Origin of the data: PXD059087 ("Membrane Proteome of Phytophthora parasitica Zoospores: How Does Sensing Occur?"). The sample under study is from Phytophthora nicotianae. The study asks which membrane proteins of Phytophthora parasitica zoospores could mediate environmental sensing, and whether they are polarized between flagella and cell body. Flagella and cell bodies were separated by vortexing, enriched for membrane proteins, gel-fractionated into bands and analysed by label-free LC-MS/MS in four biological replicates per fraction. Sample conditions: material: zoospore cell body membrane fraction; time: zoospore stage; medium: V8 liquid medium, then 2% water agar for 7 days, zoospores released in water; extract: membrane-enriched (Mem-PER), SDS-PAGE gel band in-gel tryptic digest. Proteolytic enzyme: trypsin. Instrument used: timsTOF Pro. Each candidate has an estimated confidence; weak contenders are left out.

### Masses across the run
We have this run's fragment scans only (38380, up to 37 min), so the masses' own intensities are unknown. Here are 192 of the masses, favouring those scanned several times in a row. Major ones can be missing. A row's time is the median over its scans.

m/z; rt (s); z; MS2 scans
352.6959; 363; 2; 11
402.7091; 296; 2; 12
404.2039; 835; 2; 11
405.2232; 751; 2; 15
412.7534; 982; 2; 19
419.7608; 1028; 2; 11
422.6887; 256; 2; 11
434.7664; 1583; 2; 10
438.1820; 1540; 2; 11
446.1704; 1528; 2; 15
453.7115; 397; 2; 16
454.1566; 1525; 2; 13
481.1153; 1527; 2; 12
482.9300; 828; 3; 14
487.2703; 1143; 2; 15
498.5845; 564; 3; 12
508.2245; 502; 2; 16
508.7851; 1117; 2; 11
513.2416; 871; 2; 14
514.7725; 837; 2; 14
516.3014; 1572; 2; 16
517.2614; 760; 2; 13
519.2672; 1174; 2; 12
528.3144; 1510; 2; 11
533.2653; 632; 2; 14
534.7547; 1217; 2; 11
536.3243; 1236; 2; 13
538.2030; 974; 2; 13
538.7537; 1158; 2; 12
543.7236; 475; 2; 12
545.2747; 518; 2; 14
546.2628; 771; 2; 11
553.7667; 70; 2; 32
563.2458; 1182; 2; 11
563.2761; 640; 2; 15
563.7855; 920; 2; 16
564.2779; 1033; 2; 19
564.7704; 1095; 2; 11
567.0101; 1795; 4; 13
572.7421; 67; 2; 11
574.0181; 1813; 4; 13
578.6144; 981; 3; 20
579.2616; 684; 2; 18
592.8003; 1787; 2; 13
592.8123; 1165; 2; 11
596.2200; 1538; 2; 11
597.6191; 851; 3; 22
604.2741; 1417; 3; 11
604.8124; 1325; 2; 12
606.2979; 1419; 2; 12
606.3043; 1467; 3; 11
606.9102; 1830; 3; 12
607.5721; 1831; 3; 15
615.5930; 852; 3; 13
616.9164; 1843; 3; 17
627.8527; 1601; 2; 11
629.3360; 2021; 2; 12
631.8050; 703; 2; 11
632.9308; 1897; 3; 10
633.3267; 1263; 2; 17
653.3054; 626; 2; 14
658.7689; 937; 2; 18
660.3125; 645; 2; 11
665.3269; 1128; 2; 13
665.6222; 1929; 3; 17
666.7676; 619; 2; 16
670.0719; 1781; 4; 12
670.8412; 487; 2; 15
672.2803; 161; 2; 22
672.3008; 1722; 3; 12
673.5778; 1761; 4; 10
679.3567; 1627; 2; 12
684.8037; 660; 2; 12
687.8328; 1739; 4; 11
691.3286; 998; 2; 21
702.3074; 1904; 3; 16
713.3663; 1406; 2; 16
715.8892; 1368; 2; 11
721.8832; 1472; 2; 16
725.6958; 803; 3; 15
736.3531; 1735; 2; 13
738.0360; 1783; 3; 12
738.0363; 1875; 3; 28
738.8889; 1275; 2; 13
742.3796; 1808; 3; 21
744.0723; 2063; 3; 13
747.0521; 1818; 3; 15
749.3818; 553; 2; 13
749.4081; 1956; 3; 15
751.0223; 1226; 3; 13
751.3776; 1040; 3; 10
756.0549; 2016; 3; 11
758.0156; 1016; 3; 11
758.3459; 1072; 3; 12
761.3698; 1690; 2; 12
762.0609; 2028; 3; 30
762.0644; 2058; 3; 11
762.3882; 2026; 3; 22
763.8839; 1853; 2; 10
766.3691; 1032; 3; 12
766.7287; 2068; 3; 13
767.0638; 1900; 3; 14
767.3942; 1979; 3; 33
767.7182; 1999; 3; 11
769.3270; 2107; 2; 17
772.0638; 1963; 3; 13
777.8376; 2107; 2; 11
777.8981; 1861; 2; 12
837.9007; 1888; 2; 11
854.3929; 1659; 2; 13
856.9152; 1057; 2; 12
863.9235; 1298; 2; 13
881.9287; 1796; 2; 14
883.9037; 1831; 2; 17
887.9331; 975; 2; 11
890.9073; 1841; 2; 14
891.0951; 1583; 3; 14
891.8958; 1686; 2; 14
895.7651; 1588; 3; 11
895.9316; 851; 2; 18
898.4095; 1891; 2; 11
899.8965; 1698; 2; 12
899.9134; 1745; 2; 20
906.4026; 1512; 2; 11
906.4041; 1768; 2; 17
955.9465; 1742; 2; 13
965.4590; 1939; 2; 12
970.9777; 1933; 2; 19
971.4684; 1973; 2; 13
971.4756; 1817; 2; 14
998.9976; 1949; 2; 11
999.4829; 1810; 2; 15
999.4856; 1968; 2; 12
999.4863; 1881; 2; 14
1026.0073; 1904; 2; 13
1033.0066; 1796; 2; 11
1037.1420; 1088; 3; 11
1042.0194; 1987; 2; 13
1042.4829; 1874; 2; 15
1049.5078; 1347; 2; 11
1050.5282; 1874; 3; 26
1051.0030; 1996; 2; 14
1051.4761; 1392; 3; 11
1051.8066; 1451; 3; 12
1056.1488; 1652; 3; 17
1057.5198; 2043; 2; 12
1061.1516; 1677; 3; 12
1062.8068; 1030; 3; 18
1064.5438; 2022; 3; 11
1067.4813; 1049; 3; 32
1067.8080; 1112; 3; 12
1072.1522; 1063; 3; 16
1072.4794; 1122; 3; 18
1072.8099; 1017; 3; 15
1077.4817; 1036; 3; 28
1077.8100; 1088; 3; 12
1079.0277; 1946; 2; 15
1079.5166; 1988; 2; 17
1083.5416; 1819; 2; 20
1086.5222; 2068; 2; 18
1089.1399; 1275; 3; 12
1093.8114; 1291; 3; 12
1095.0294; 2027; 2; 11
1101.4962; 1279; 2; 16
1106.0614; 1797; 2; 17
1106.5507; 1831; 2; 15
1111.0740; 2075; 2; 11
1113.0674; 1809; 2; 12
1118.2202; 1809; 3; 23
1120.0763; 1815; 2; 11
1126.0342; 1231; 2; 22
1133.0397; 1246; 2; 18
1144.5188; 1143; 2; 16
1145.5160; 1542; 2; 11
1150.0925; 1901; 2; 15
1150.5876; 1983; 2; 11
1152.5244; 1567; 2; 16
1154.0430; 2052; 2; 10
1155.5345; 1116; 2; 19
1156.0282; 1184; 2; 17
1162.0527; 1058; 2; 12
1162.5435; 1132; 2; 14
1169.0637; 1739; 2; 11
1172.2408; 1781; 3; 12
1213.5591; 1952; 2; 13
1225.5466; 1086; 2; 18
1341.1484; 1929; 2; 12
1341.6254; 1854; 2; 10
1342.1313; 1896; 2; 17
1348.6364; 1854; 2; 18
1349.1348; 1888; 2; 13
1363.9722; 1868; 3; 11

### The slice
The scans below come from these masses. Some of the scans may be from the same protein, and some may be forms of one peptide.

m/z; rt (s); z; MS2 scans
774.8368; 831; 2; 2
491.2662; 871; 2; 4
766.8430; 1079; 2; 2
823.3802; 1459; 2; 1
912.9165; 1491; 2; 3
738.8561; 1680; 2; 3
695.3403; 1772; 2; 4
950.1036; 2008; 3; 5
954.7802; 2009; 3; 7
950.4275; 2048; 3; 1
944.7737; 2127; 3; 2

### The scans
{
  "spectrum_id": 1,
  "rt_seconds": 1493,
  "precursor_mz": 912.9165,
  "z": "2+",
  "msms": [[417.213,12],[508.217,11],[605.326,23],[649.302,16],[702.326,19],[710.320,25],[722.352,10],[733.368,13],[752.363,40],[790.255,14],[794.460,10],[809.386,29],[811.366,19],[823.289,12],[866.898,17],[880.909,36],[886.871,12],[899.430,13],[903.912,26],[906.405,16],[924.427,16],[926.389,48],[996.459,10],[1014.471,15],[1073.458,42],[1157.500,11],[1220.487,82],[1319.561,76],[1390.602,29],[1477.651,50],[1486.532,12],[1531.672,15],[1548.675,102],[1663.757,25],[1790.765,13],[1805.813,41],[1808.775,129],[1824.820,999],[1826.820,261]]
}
Peak identities: 1824.820 [p] | 1548.675 [y14] | 1220.487 [y10] | 1319.561 [y11] | 1477.651 [y13] | 926.389 [y8] | 1073.458 [y9] | 752.363 [b7] | 880.909 [p-CH4SO 2+] | 1390.602 [y12] | 903.912 [p-H2O 2+] | 710.320 [y6] | 605.326 [b6] | 811.366 [y7] | 1014.471 [b9] | 899.430 [b8] | 417.213 [b4-H2O] | 508.217 [y4] | 996.459 [b9-H2O]
Proposed sequence: YLASAVM(+15.99)FDTTTNSC(+57.02)K [very strong]

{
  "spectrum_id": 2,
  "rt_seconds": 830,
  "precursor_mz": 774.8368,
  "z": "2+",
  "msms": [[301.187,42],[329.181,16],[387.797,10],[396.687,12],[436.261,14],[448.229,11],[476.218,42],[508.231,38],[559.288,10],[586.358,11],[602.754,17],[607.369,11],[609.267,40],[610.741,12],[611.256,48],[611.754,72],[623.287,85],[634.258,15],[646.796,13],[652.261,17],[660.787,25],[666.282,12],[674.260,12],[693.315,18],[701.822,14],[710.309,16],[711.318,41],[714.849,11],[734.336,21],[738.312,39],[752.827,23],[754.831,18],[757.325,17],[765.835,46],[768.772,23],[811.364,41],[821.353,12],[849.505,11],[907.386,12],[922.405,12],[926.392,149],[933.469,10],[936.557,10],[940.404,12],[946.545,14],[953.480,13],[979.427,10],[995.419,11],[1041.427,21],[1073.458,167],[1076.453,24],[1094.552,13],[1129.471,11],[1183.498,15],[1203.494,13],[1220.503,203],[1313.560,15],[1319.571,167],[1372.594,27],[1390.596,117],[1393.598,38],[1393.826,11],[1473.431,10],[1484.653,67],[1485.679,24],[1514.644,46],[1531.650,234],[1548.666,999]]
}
Against scan 1, this peptide measures about 276.16 Da lighter. The peaks in common include that scan's y6, y7, y8, y9, y10, y11 and y12. Moved by the same mass: that scan's b9 to 738.312 (b7 here).
Peak identities: 1548.666 [p] | 1220.503 [y10] | 1319.571 [y11] | 1073.458 [y9] | 926.392 [y8] | 1390.596 [y12] | 623.287 [b6] | 765.835 [p-H2O 2+] | 476.218 [b5] | 301.187 [a4] | 811.364 [y7] | 609.267 [y5] | 738.312 [b7] | 1372.594 [y12-H2O] | 329.181 [b4] | 710.309 [y6] | 610.741 [y10 2+] | 940.404 [b9] | 821.353 [b8-H2O] | 922.405 [b9-H2O] | 559.288 [b6-CH4SO]
Proposed sequence: ASAVM(+15.99)FDTTTNSC(+57.02)K [very strong]

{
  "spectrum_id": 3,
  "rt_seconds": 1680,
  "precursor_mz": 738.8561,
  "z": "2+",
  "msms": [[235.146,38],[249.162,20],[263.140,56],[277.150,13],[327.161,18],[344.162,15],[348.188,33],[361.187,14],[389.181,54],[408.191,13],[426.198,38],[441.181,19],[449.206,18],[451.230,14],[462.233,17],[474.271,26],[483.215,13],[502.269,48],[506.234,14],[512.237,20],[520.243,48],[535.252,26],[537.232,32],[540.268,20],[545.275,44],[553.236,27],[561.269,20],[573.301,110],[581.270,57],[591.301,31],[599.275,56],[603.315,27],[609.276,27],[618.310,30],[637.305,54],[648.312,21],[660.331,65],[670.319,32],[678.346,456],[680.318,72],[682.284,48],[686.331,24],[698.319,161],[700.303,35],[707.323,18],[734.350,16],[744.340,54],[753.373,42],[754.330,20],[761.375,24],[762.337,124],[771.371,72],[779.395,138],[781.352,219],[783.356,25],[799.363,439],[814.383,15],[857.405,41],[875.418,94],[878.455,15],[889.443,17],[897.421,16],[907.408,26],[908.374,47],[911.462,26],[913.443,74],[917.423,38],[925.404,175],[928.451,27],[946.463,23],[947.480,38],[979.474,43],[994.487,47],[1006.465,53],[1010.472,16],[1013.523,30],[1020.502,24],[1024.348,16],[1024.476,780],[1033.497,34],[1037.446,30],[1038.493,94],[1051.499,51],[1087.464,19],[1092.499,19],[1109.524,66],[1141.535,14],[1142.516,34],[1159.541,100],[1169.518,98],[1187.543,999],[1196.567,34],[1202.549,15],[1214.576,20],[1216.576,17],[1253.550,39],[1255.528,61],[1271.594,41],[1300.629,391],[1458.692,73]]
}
Peak identities: 1187.543 [b11] | 1024.476 [b10] | 678.346 [y6] | 799.363 [b8] | 1300.629 [b12] | 781.352 [b8-H2O] | 698.319 [b7] | 779.395 [y7] | 573.301 [int PQYLA] | 1159.541 [a11] | 1169.518 [b11-H2O] | 771.371 [a8] | 660.331 [y6-H2O] | 263.140 [b2] | 389.181 [int PQY] | 1006.465 [b10-H2O] | 1051.499 [y11] | 502.269 [int PQYL] | 994.487 [y10] | 426.198 [b3] | 235.146 [a2] | 1196.567 [y12-H2O] | 1033.497 [y11-H2O] | 670.319 [a7] | 609.276 [b6-H2O] | 761.375 [y7-H2O] | 1214.576 [y12] | 441.181 [int YYGG] | 408.191 [b3-H2O]
Proposed sequence: VYYGGSATPQYLAS [very strong]

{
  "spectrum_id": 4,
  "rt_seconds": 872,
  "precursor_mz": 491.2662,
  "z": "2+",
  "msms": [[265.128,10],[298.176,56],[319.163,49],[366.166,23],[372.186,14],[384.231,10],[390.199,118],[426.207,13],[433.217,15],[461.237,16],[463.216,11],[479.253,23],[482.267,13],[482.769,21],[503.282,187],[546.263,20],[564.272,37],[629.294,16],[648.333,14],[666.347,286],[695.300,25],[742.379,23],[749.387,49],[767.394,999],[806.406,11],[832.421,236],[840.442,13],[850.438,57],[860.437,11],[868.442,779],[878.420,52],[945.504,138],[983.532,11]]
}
Peak identities: 767.394 [y7] | 868.442 [y8] | 666.347 [y6] | 503.282 [y5] | 390.199 [y4] | 850.438 [y8-H2O] | 298.176 [b3-H2O] | 749.387 [y7-H2O] | 319.163 [y3] | 366.166 [int TTY] | 479.253 [b4] | 461.237 [b4-H2O] | 372.186 [y4-H2O] | 648.333 [y6-H2O] | 482.267 [p-H2O 2+] | 426.207 [y8-NH3 2+] | 463.216 [int YLAD]
Proposed sequence: ITTYLADGK [very strong]

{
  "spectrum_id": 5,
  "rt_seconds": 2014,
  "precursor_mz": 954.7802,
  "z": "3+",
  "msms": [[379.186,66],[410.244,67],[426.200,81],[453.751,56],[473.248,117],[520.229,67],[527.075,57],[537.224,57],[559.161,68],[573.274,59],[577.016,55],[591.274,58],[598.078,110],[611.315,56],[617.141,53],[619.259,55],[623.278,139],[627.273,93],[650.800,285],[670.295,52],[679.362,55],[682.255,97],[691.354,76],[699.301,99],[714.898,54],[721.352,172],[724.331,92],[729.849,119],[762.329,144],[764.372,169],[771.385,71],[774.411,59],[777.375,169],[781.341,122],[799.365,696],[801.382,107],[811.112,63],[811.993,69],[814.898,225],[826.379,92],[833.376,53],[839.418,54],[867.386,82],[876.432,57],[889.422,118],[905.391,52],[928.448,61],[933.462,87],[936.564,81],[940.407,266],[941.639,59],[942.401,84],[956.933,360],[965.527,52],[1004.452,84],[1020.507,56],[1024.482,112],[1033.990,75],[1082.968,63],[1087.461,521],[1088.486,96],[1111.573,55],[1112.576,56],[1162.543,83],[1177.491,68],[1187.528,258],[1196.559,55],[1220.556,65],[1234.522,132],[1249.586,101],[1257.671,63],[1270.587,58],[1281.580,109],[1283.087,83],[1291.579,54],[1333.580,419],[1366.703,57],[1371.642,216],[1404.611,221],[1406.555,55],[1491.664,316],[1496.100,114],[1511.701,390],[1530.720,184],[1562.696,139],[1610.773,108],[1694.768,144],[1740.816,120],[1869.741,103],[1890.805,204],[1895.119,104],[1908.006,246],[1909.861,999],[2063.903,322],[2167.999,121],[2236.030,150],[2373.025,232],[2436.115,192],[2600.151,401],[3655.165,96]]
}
Relative to scan 3, this peptide measures about 1385.62 Da heavier. The peaks in common include that scan's b3, b8, b10 and b11. Shifted by that mass: scan 3's y12 to 2600.151 (y24 here).
Peak identities: 799.365 [b8] | 1087.461 [y9] | 1333.580 [y11] | 2600.151 [y24] | 1511.701 [b15-H2O] | 2063.903 [y18] | 1491.664 [y13] | 940.407 [y8] | 1187.528 [b11] | 1404.611 [y12] | 1371.642 [b13] | 2236.030 [y20] | 1562.696 [y14] | 623.278 [y5] | 1234.522 [y10] | 781.341 [b8-H2O] | 1024.482 [b10] | 1610.773 [b16-H2O] | 627.273 [b6] | 724.331 [y6] | 426.200 [b3] | 1291.579 [y24-H2O 2+]
Proposed sequence: VYYGGSATPQYLASAVM(+15.99)FDTTTNSC(+71.04)K [moderate]

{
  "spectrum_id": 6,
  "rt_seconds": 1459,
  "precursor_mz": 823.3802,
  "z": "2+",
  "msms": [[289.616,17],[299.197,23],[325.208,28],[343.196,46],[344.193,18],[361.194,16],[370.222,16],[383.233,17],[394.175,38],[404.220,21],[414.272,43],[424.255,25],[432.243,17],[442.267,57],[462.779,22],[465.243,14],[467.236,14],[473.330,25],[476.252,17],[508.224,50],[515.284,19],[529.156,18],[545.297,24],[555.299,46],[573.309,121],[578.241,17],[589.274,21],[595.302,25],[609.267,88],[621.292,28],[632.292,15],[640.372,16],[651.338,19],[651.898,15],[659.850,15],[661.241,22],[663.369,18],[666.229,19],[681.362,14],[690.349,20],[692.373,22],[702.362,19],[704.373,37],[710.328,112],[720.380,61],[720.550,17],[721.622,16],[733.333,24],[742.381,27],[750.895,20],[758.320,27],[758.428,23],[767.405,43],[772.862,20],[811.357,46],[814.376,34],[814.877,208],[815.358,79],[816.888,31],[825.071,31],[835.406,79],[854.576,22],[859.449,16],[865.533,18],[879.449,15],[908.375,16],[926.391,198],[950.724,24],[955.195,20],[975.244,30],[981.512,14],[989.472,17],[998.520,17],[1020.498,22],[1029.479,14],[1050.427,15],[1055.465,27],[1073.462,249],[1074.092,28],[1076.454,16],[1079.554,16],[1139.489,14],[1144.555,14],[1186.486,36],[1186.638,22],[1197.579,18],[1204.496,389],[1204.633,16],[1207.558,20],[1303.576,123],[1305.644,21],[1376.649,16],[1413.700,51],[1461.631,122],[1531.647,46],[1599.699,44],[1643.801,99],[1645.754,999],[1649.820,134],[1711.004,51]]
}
Against scan 2, this peptide measures about 97.09 Da heavier. The peaks in common include scan 2's y5, y7, y8 and y9. Moved by the same mass: scan 2's b5 to 573.309 (b6 here), b6 to 720.380 (b7 here), b7 to 835.406 (b8 here).
Peak identities: 1645.754 [p] | 1204.496 [y10] | 1073.462 [y9] | 814.877 [p-NH3 2+] | 926.391 [y8] | 1303.576 [y11] | 1461.631 [y13] | 573.309 [b6] | 609.267 [y5] | 835.406 [b8] | 720.380 [b7] | 442.267 [b5] | 508.224 [y4] | 555.299 [b6-H2O] | 343.196 [b4] | 811.357 [y7] | 414.272 [a5] | 394.175 [y3] | 1186.486 [y10-H2O] | 814.376 [p-H2O 2+] | 758.320 [y14-NH3 2+] | 1055.465 [y9-H2O] | 424.255 [b5-H2O] | 702.362 [b7-H2O] | 908.375 [y8-H2O]
Proposed sequence: LASAVMFDTTTNSC(+57.02)K [very strong]

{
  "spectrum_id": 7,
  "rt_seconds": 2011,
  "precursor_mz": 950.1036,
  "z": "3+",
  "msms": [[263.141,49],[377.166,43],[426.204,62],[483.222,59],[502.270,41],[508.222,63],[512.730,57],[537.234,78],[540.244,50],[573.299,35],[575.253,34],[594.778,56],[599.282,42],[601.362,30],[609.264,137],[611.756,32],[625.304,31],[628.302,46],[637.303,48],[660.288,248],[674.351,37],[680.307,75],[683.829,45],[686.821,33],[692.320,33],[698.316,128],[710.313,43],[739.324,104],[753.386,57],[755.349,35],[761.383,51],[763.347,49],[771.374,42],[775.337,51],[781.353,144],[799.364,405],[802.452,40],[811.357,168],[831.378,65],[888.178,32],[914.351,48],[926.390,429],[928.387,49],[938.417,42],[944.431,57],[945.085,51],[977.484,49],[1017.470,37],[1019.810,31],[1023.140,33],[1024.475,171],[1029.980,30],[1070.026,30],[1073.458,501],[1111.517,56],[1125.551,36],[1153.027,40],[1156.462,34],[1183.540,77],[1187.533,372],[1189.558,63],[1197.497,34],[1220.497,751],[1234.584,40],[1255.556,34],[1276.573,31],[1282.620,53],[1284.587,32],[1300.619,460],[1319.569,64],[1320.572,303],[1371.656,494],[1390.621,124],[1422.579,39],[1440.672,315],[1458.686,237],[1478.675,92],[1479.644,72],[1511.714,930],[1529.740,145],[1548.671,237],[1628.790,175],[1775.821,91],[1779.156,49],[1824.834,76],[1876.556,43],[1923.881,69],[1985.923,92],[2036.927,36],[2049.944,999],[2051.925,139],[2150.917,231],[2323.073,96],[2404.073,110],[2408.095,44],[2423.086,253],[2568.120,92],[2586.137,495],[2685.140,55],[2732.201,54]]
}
Relative to scan 1, this peptide measures about 1023.47 Da heavier. Shared peaks include scan 1's y6, y7, y8, y9, y10, y11, y12 and y14. Shifted by that mass: that scan's b6 to 1628.790 (b16 here), b7 to 1775.821 (b17 here).
Peak identities: 2049.944 [y18] | 1511.714 [b15-H2O] | 1220.497 [y10] | 1073.458 [y9] | 2586.137 [y24] | 1371.656 [b13] | 1300.619 [b12] | 926.390 [y8] | 799.364 [b8] | 1187.533 [b11] | 1440.672 [b14-H2O] | 2423.086 [y23] | 660.288 [y11 2+] | 1458.686 [b14] | 1548.671 [y14] | 1628.790 [b16] | 1024.475 [b10] | 811.357 [y7] | 1529.740 [b15] | 781.353 [b8-H2O] | 609.264 [y5] | 698.316 [b7] | 1390.621 [y12] | 739.324 [y13 2+] | 2323.073 [b22-H2O] | 1985.923 [y18-CH4SO] | 2568.120 [y24-H2O] | 1775.821 [b17] | 537.234 [y9 2+] | 1183.540 [y22 2+] | 1824.834 [y16] | 680.307 [b7-H2O] | 831.378 [y15 2+] | 1319.569 [y11] | 508.222 [y4] | 426.204 [b3] | 483.222 [b4] | 944.431 [p-NH3 3+] | 1111.517 [y20 2+] | 2685.140 [b25-NH3] | 2732.201 [y25-NH3] | 1282.620 [b12-H2O] | 540.244 [b5] | 263.141 [b2] | 710.313 [y6] | 771.374 [a8] | 502.270 [int PQYL] | 1284.587 [y24-H2O 2+]
Proposed sequence: VYYGGSATPQYLASAVM(+15.99)FDTTTNSC(+57.02)K [very strong]

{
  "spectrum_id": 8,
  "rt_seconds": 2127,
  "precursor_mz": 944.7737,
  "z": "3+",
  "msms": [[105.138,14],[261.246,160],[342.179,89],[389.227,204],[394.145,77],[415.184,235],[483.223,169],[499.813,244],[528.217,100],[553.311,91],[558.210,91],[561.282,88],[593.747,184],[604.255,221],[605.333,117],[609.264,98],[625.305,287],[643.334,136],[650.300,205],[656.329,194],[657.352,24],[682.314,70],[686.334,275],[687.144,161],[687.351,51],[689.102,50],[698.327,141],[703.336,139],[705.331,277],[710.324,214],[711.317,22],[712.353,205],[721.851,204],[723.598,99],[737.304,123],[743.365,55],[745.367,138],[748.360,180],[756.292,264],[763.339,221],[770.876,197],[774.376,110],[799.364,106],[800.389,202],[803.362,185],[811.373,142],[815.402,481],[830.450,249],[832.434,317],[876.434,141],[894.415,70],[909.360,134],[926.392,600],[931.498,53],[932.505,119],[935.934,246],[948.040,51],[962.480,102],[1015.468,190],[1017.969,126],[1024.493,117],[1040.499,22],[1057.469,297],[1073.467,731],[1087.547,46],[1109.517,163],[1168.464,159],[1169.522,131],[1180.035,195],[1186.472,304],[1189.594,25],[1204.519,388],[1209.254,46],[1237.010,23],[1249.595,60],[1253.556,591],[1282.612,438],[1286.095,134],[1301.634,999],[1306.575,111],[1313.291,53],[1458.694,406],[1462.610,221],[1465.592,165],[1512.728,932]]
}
Relative to scan 7, the neutral mass is about 15.99 Da lighter. The peaks in common include that scan's b8, b10, b14, y5, y6, y7, y8 and y9. Shifted by that mass: scan 7's y10 to 1204.519.
Peak identities: 1512.728 [b15-NH3] | 1073.467 [y9] | 926.392 [y8] | 1282.612 [b12-H2O] | 1458.694 [b14] | 1204.519 [y10] | 1186.472 [y10-H2O] | 710.324 [y6] | 593.747 [y10-H2O 2+] | 483.223 [b4] | 811.373 [y7] | 698.327 [b7] | 909.360 [y8-NH3] | 1169.522 [b11-H2O] | 1024.493 [b10] | 799.364 [b8] | 528.217 [y9-H2O 2+] | 609.264 [y5] | 394.145 [int MFD]
Proposed sequence: VYYGGSATPQYLASAVMFDTTTNSC(+57.02)K [strong]

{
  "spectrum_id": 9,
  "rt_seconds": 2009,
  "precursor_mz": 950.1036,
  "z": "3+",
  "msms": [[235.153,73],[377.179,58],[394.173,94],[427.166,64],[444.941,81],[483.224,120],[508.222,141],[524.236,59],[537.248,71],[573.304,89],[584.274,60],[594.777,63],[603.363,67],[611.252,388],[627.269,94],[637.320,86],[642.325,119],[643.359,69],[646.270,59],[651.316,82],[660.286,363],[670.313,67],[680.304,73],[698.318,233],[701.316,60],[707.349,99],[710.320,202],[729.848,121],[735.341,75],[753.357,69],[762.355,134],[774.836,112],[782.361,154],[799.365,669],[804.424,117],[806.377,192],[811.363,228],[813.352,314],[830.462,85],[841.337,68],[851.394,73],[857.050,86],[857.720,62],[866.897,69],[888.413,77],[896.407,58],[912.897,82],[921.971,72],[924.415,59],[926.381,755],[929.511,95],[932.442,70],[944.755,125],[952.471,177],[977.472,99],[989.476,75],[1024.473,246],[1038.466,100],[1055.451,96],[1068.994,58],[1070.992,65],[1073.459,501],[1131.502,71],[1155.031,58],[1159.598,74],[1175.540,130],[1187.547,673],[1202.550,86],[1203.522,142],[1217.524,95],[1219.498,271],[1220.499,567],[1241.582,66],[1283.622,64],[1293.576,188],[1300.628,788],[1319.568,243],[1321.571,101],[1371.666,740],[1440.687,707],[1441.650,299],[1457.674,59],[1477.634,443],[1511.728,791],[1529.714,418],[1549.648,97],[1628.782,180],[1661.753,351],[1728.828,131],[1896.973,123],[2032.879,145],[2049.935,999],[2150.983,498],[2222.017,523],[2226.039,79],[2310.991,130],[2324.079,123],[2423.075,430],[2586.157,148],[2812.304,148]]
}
The same precursor as scan 7 and at about the same time. The peaks in common include that scan's y8, y9, y10, y11, y11 2+, y18, y23 and y24.
Peak identities: 2049.935 [y18] | 1511.728 [b15-H2O] | 1300.628 [b12] | 926.381 [y8] | 1371.666 [b13] | 1440.687 [b14-H2O] | 1187.547 [b11] | 799.365 [b8] | 1220.499 [y10] | 2222.017 [y20] | 1073.459 [y9] | 2150.983 [y19] | 1477.634 [y13] | 2423.075 [y23] | 1529.714 [b15] | 660.286 [y11 2+] | 1661.753 [y15] | 1441.650 [b14-NH3] | 1024.473 [b10] | 1319.568 [y11] | 698.318 [b7] | 811.363 [y7] | 710.320 [y6] | 1293.576 [y24 2+] | 1628.782 [b16] | 2586.157 [y24] | 2032.879 [y18-NH3] | 1203.522 [y23-NH3 2+] | 508.222 [y4] | 2324.079 [b22-NH3] | 483.224 [b4] | 774.836 [y14 2+] | 1055.451 [y9-H2O] | 627.269 [b6] | 394.173 [y3] | 573.304 [int PQYLA] | 680.304 [b7-H2O] | 1155.031 [y21 2+] | 896.407 [b9]
Proposed sequence: VYYGGSATPQYLASAVM(+15.99)FDTTTNSC(+57.02)K [very strong]

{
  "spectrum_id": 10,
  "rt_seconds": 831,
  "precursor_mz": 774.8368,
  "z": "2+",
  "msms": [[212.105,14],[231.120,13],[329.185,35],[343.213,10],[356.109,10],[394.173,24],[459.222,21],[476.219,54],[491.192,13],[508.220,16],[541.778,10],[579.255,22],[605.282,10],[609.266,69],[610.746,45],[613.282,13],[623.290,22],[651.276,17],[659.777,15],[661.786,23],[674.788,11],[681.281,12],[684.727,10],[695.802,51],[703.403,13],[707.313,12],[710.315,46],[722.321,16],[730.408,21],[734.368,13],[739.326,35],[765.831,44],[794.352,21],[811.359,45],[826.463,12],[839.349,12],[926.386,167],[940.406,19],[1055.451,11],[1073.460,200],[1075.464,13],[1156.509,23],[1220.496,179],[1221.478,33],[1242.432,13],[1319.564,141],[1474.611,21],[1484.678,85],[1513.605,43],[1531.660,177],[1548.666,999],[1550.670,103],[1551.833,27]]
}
Same precursor as scan 2 and at about the same time. Recurring here: scan 2's y5, y6, y7, y8, y9, y10, y10 2+ and y11.
Peak identities: 1548.666 [p] | 1073.460 [y9] | 1220.496 [y10] | 926.386 [y8] | 1319.564 [y11] | 609.266 [y5] | 476.219 [b5] | 695.802 [y12 2+] | 710.315 [y6] | 610.746 [y10 2+] | 811.359 [y7] | 765.831 [p-H2O 2+] | 329.185 [b4] | 739.326 [y13 2+] | 394.173 [y3] | 623.290 [b6] | 940.406 [b9] | 651.276 [y11-H2O 2+] | 508.220 [y4] | 212.105 [b3-H2O] | 491.192 [y4-NH3] | 839.349 [b8] | 1055.451 [y9-H2O] | 605.282 [b6-H2O]
Proposed sequence: ASAVM(+15.99)FDTTTNSC(+57.02)K [very strong]

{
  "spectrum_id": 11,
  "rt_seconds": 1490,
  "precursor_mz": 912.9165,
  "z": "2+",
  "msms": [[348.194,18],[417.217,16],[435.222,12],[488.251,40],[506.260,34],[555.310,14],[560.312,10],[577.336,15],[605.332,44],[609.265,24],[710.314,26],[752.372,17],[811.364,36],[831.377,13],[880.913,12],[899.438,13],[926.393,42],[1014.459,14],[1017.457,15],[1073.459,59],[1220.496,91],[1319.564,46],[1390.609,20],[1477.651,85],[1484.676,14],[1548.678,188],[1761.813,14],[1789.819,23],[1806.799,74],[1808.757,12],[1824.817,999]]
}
The same precursor as scan 1 and at about the same time. Shared peaks include scan 1's y7, y8, y9, y10, y11, y12, y13 and y14.
Peak identities: 1824.817 [p] | 1548.678 [y14] | 1220.496 [y10] | 1477.651 [y13] | 1073.459 [y9] | 1319.564 [y11] | 605.332 [b6] | 926.393 [y8] | 488.251 [b5-H2O] | 811.364 [y7] | 506.260 [b5] | 710.314 [y6] | 609.265 [y5] | 1390.609 [y12] | 348.194 [b3] | 752.372 [b7] | 417.217 [b4-H2O] | 577.336 [a6] | 1014.459 [b9] | 1484.676 [y14-CH4SO] | 831.377 [y15 2+] | 899.438 [b8] | 880.913 [p-CH4SO 2+] | 435.222 [b4]
Proposed sequence: YLASAVM(+15.99)FDTTTNSC(+57.02)K [very strong]

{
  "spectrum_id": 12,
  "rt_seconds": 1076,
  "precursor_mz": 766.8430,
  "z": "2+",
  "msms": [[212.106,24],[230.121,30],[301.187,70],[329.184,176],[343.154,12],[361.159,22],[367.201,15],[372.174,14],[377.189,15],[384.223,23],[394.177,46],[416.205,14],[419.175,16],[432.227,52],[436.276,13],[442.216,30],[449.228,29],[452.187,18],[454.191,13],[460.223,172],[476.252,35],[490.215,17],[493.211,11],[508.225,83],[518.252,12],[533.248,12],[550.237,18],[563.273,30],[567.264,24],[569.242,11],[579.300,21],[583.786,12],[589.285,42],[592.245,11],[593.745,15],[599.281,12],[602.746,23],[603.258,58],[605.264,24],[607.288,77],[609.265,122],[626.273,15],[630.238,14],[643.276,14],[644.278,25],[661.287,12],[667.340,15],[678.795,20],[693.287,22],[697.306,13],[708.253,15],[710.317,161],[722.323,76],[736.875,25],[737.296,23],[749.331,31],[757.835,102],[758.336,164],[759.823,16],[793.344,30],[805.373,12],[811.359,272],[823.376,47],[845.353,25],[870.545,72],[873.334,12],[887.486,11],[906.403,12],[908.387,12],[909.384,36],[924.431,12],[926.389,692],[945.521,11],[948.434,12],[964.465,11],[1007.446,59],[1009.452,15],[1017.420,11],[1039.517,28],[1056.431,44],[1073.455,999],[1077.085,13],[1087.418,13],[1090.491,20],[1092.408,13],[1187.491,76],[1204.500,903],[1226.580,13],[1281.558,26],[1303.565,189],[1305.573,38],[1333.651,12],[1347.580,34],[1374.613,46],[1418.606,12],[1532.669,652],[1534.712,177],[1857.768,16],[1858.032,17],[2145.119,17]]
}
Relative to scan 2, this peptide measures about 15.99 Da lighter. Recurring here: that scan's b4, y5, y6, y7, y8 and y9. Shifted by that mass: scan 2's b5 to 460.223, b6 to 607.288, b7 to 722.323, b9 to 924.431, y10 to 1204.500.
Peak identities: 1073.455 [y9] | 1204.500 [y10] | 926.389 [y8] | 1532.669 [p] | 811.359 [y7] | 1303.565 [y11] | 329.184 [b4] | 460.223 [b5] | 758.336 [p-NH3 2+] | 710.317 [y6] | 609.265 [y5] | 757.835 [p-H2O 2+] | 508.225 [y4] | 607.288 [b6] | 1187.491 [y10-NH3] | 722.323 [b7] | 301.187 [a4] | 1007.446 [b10-H2O] | 432.227 [a5] | 823.376 [b8] | 1374.613 [y12] | 394.177 [y3] | 1056.431 [y9-NH3] | 589.285 [b6-H2O] | 442.216 [b5-H2O] | 793.344 [y7-H2O] | 212.106 [b3-H2O] | 602.746 [y10 2+] | 693.287 [y6-NH3] | 579.300 [a6] | 678.795 [y12-H2O 2+] | 490.215 [y4-H2O] | 419.175 [int DTTT] | 593.745 [y10-H2O 2+] | 643.276 [y11-H2O 2+] | 906.403 [b9-H2O] | 924.431 [b9] | 908.387 [y8-H2O] | 592.245 [y5-NH3] | 493.211 [int VMFD]
Proposed sequence: ASAVMFDTTTNSC(+57.02)K [very strong]

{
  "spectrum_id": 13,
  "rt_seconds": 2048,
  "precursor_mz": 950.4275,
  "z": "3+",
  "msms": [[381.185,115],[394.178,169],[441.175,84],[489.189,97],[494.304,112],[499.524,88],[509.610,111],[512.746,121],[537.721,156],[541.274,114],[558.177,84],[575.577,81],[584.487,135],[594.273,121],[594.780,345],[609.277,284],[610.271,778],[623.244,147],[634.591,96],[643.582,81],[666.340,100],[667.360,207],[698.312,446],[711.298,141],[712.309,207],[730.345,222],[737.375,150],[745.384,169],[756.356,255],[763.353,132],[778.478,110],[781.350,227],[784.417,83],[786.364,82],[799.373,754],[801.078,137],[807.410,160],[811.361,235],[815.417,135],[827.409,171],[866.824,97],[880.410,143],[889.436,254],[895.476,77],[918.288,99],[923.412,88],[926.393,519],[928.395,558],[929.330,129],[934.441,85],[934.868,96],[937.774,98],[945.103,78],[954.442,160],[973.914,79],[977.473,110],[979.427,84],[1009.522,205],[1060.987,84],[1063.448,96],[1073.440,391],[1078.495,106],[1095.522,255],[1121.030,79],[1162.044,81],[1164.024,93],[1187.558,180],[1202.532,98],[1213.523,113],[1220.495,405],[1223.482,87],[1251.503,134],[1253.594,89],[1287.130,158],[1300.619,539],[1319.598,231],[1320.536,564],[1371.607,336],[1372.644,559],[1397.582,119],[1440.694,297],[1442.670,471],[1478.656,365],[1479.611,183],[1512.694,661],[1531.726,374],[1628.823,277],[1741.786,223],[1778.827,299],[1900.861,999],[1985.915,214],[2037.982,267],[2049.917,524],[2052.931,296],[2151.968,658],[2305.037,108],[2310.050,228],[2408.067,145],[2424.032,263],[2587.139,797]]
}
Peak identities: 799.373 [b8] | 1512.694 [b15-NH3] | 1300.619 [b12] | 2049.917 [y18] | 926.393 [y8] | 698.312 [b7] | 1220.495 [y10] | 1073.440 [y9] | 1440.694 [b14-H2O] | 609.277 [y5] | 1628.823 [b16] | 811.361 [y7] | 781.350 [b8-H2O] | 1187.558 [b11] | 394.178 [y3] | 441.175 [int YYGG]
Proposed sequence: VYYGGSATPQYLASAVM(+15.99)FDTTTNSC(+57.02)K selected as M+1 [weak]

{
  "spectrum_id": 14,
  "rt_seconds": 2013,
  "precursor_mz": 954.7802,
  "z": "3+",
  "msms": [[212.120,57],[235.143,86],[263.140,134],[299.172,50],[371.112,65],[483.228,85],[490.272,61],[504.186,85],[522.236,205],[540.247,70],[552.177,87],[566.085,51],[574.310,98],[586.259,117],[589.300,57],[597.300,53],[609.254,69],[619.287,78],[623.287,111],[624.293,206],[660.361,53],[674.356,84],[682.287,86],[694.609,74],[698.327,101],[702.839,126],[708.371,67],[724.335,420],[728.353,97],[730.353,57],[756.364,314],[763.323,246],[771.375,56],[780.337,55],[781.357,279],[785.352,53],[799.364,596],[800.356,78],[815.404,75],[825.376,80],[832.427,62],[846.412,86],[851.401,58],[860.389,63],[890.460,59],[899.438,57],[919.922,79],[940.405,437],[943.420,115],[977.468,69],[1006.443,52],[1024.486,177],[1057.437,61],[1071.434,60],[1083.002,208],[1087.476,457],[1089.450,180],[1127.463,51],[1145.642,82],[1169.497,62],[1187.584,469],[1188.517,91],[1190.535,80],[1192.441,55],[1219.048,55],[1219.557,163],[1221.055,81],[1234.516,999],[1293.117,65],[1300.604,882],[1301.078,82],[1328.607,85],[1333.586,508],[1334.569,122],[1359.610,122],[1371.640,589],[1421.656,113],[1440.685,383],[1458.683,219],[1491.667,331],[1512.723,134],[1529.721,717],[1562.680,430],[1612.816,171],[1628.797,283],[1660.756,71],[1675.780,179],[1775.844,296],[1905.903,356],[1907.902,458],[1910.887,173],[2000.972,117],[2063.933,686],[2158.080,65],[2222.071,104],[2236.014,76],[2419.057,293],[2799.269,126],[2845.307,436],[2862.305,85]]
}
Relative to scan 7, the neutral mass is about 14.03 Da heavier. Shared peaks include that scan's b8, b10, b12, b13, b14, b15, b16 and b17. Moved by the same mass: that scan's y5 to 623.287, y6 to 724.335, y7 to 825.376, y8 to 940.405, y9 to 1087.476.
Peak identities: 1234.516 [y10] | 1300.604 [b12] | 1529.721 [b15] | 2063.933 [y18] | 799.364 [b8] | 1371.640 [b13] | 1333.586 [y11] | 1087.476 [y9] | 940.405 [y8] | 1562.680 [y14] | 724.335 [y6] | 1440.685 [b14-H2O] | 1905.903 [b18-NH3] | 1491.667 [y13] | 1775.844 [b17] | 2419.057 [y23-H2O] | 1628.797 [b16] | 781.357 [b8-H2O] | 1458.683 [b14] | 1083.002 [y19 2+] | 522.236 [y4] | 1675.780 [y15] | 1024.486 [b10] | 1512.723 [b15-NH3] | 263.140 [b2] | 623.287 [y5] | 698.327 [b7] | 235.143 [a2] | 2862.305 [p] | 483.228 [b4] | 1190.535 [y22 2+] | 825.376 [y7] | 919.922 [y16 2+] | 2236.014 [y20] | 540.247 [b5] | 609.254 [y10-NH3 2+] | 771.375 [a8] | 1219.048 [y23 2+] | 1006.443 [b10-H2O]
Proposed sequence: VYYGGSATPQYLASAVM(+15.99)FDTTTNSC(+71.04)K [moderate]

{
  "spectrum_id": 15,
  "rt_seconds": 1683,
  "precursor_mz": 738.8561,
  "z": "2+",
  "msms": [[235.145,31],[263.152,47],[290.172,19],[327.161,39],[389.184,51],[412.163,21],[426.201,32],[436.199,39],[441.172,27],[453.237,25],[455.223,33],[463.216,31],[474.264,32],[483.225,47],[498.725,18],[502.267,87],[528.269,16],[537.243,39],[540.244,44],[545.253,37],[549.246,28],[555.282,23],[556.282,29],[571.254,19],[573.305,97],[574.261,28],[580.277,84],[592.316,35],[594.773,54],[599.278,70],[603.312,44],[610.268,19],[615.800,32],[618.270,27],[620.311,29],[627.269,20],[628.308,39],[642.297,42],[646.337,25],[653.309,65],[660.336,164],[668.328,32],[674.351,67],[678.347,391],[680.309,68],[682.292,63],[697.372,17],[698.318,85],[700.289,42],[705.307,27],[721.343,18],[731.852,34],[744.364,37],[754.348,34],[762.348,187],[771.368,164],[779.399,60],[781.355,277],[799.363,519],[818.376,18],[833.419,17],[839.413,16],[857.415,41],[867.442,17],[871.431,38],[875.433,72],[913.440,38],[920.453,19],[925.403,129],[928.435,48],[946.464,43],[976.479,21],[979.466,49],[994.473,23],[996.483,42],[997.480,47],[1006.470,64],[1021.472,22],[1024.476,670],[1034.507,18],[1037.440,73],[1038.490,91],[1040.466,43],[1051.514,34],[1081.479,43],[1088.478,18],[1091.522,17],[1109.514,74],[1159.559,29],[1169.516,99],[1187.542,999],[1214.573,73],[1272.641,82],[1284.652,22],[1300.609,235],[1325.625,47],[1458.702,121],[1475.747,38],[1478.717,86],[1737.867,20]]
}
The same precursor as scan 3 and at about the same time. The peaks in common include scan 3's b10, b11, b12, y6, y7, y10, y11 and y12.
Peak identities: 1187.542 [b11] | 1024.476 [b10] | 799.363 [b8] | 678.347 [y6] | 781.355 [b8-H2O] | 1300.609 [b12] | 771.368 [a8] | 660.336 [y6-H2O] | 1169.516 [b11-H2O] | 573.305 [int PQYLA] | 502.267 [int PQYL] | 698.318 [b7] | 1214.573 [y12] | 680.309 [b7-H2O] | 1006.470 [b10-H2O] | 779.399 [y7] | 389.184 [int PQY] | 483.225 [b4] | 997.480 [a10 isotope] | 540.244 [b5] | 996.483 [a10] | 1051.514 [y11] | 426.201 [b3] | 235.145 [a2] | 453.237 [y4] | 994.473 [y10] | 976.479 [y10-H2O] | 627.269 [b6] | 290.172 [y3] | 920.453 [y9-NH3] | 833.419 [y8-NH3]
Proposed sequence: VYYGGSATPQYLAS [very strong]

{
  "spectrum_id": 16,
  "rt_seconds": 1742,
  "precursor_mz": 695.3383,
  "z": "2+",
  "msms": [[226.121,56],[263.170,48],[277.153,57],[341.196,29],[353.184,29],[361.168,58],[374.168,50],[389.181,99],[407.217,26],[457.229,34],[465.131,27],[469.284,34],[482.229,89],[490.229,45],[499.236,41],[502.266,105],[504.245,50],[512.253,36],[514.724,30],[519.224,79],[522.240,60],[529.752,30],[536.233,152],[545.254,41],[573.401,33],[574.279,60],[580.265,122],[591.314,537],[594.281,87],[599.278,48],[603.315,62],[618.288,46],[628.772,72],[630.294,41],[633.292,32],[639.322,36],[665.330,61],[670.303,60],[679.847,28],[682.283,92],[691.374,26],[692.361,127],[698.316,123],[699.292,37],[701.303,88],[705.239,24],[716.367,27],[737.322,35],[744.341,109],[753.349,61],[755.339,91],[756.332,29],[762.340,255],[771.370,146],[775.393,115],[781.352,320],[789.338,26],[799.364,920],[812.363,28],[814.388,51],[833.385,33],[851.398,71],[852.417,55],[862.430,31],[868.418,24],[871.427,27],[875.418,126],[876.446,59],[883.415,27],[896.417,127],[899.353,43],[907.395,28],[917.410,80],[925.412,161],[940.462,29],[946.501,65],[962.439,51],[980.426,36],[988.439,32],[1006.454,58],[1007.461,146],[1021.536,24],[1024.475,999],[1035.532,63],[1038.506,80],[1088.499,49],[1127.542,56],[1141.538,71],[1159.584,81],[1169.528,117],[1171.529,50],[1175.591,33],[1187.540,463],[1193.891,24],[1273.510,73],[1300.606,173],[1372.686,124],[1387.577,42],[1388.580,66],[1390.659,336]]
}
Relative to scan 3, this peptide measures about 87.04 Da lighter. Recurring here: that scan's b7, b8, b10 and b11. Moved by the same mass: that scan's y6 to 591.314 (y5 here), y7 to 692.361 (y6 here), y12 to 1127.542 (y11 here).
Peak identities: 1024.475 [b10] | 799.364 [b8] | 591.314 [y5] | 1187.540 [b11] | 781.352 [b8-H2O] | 771.370 [a8] | 692.361 [y6] | 896.417 [b9] | 698.316 [b7] | 1169.528 [b11-H2O] | 502.266 [int PQYL] | 389.181 [int PQY] | 522.240 [b5-H2O] | 277.153 [int YL] | 1127.542 [y11] | 226.121 [int PQ] | 490.229 [int TPQY] | 868.418 [a9]
Proposed sequence: VYYGGSATPQYLA [very strong]

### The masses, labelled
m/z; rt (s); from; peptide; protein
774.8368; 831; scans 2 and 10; ASAVM(+15.99)FDTTTNSC(+57.02)K; Uncharacterized protein (A0A0W8CW84)
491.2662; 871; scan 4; ITTYLADGK; Uncharacterized protein (A0A0W8CW84)
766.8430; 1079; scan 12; ASAVMFDTTTNSC(+57.02)K; Uncharacterized protein (A0A0W8CW84)
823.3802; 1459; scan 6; LASAVMFDTTTNSC(+57.02)K; Uncharacterized protein (A0A0W8CW84)
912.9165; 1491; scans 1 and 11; YLASAVM(+15.99)FDTTTNSC(+57.02)K; Uncharacterized protein (A0A0W8CW84)
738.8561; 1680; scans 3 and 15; VYYGGSATPQYLAS; Uncharacterized protein (A0A0W8CW84)
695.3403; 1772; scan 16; VYYGGSATPQYLA; Uncharacterized protein (A0A0W8CW84)
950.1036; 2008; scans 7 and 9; VYYGGSATPQYLASAVM(+15.99)FDTTTNSC(+57.02)K; Uncharacterized protein (A0A0W8CW84)
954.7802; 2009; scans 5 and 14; VYYGGSATPQYLASAVM(+15.99)FDTTTNSC(+71.04)K (uncertain); Uncharacterized protein (A0A0W8CW84), if the peptide is right
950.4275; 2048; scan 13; VYYGGSATPQYLASAVM(+15.99)FDTTTNSC(+57.02)K selected as M+1 (only a guess); Uncharacterized protein (A0A0W8CW84), if the peptide is right
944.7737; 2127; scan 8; VYYGGSATPQYLASAVMFDTTTNSC(+57.02)K; Uncharacterized protein (A0A0W8CW84)

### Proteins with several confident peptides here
- Scans 1, 2, 3, 4, 6, 7, 8, 9, 10, 11, 12, 15 and 16: 7 peptides of Uncharacterized protein (AM587_10004340, A0A0W8CW84). These scans cover residues 931-939 and 999-1024 of its 3014 residues. Scans 5, 13 and 14 may belong here too.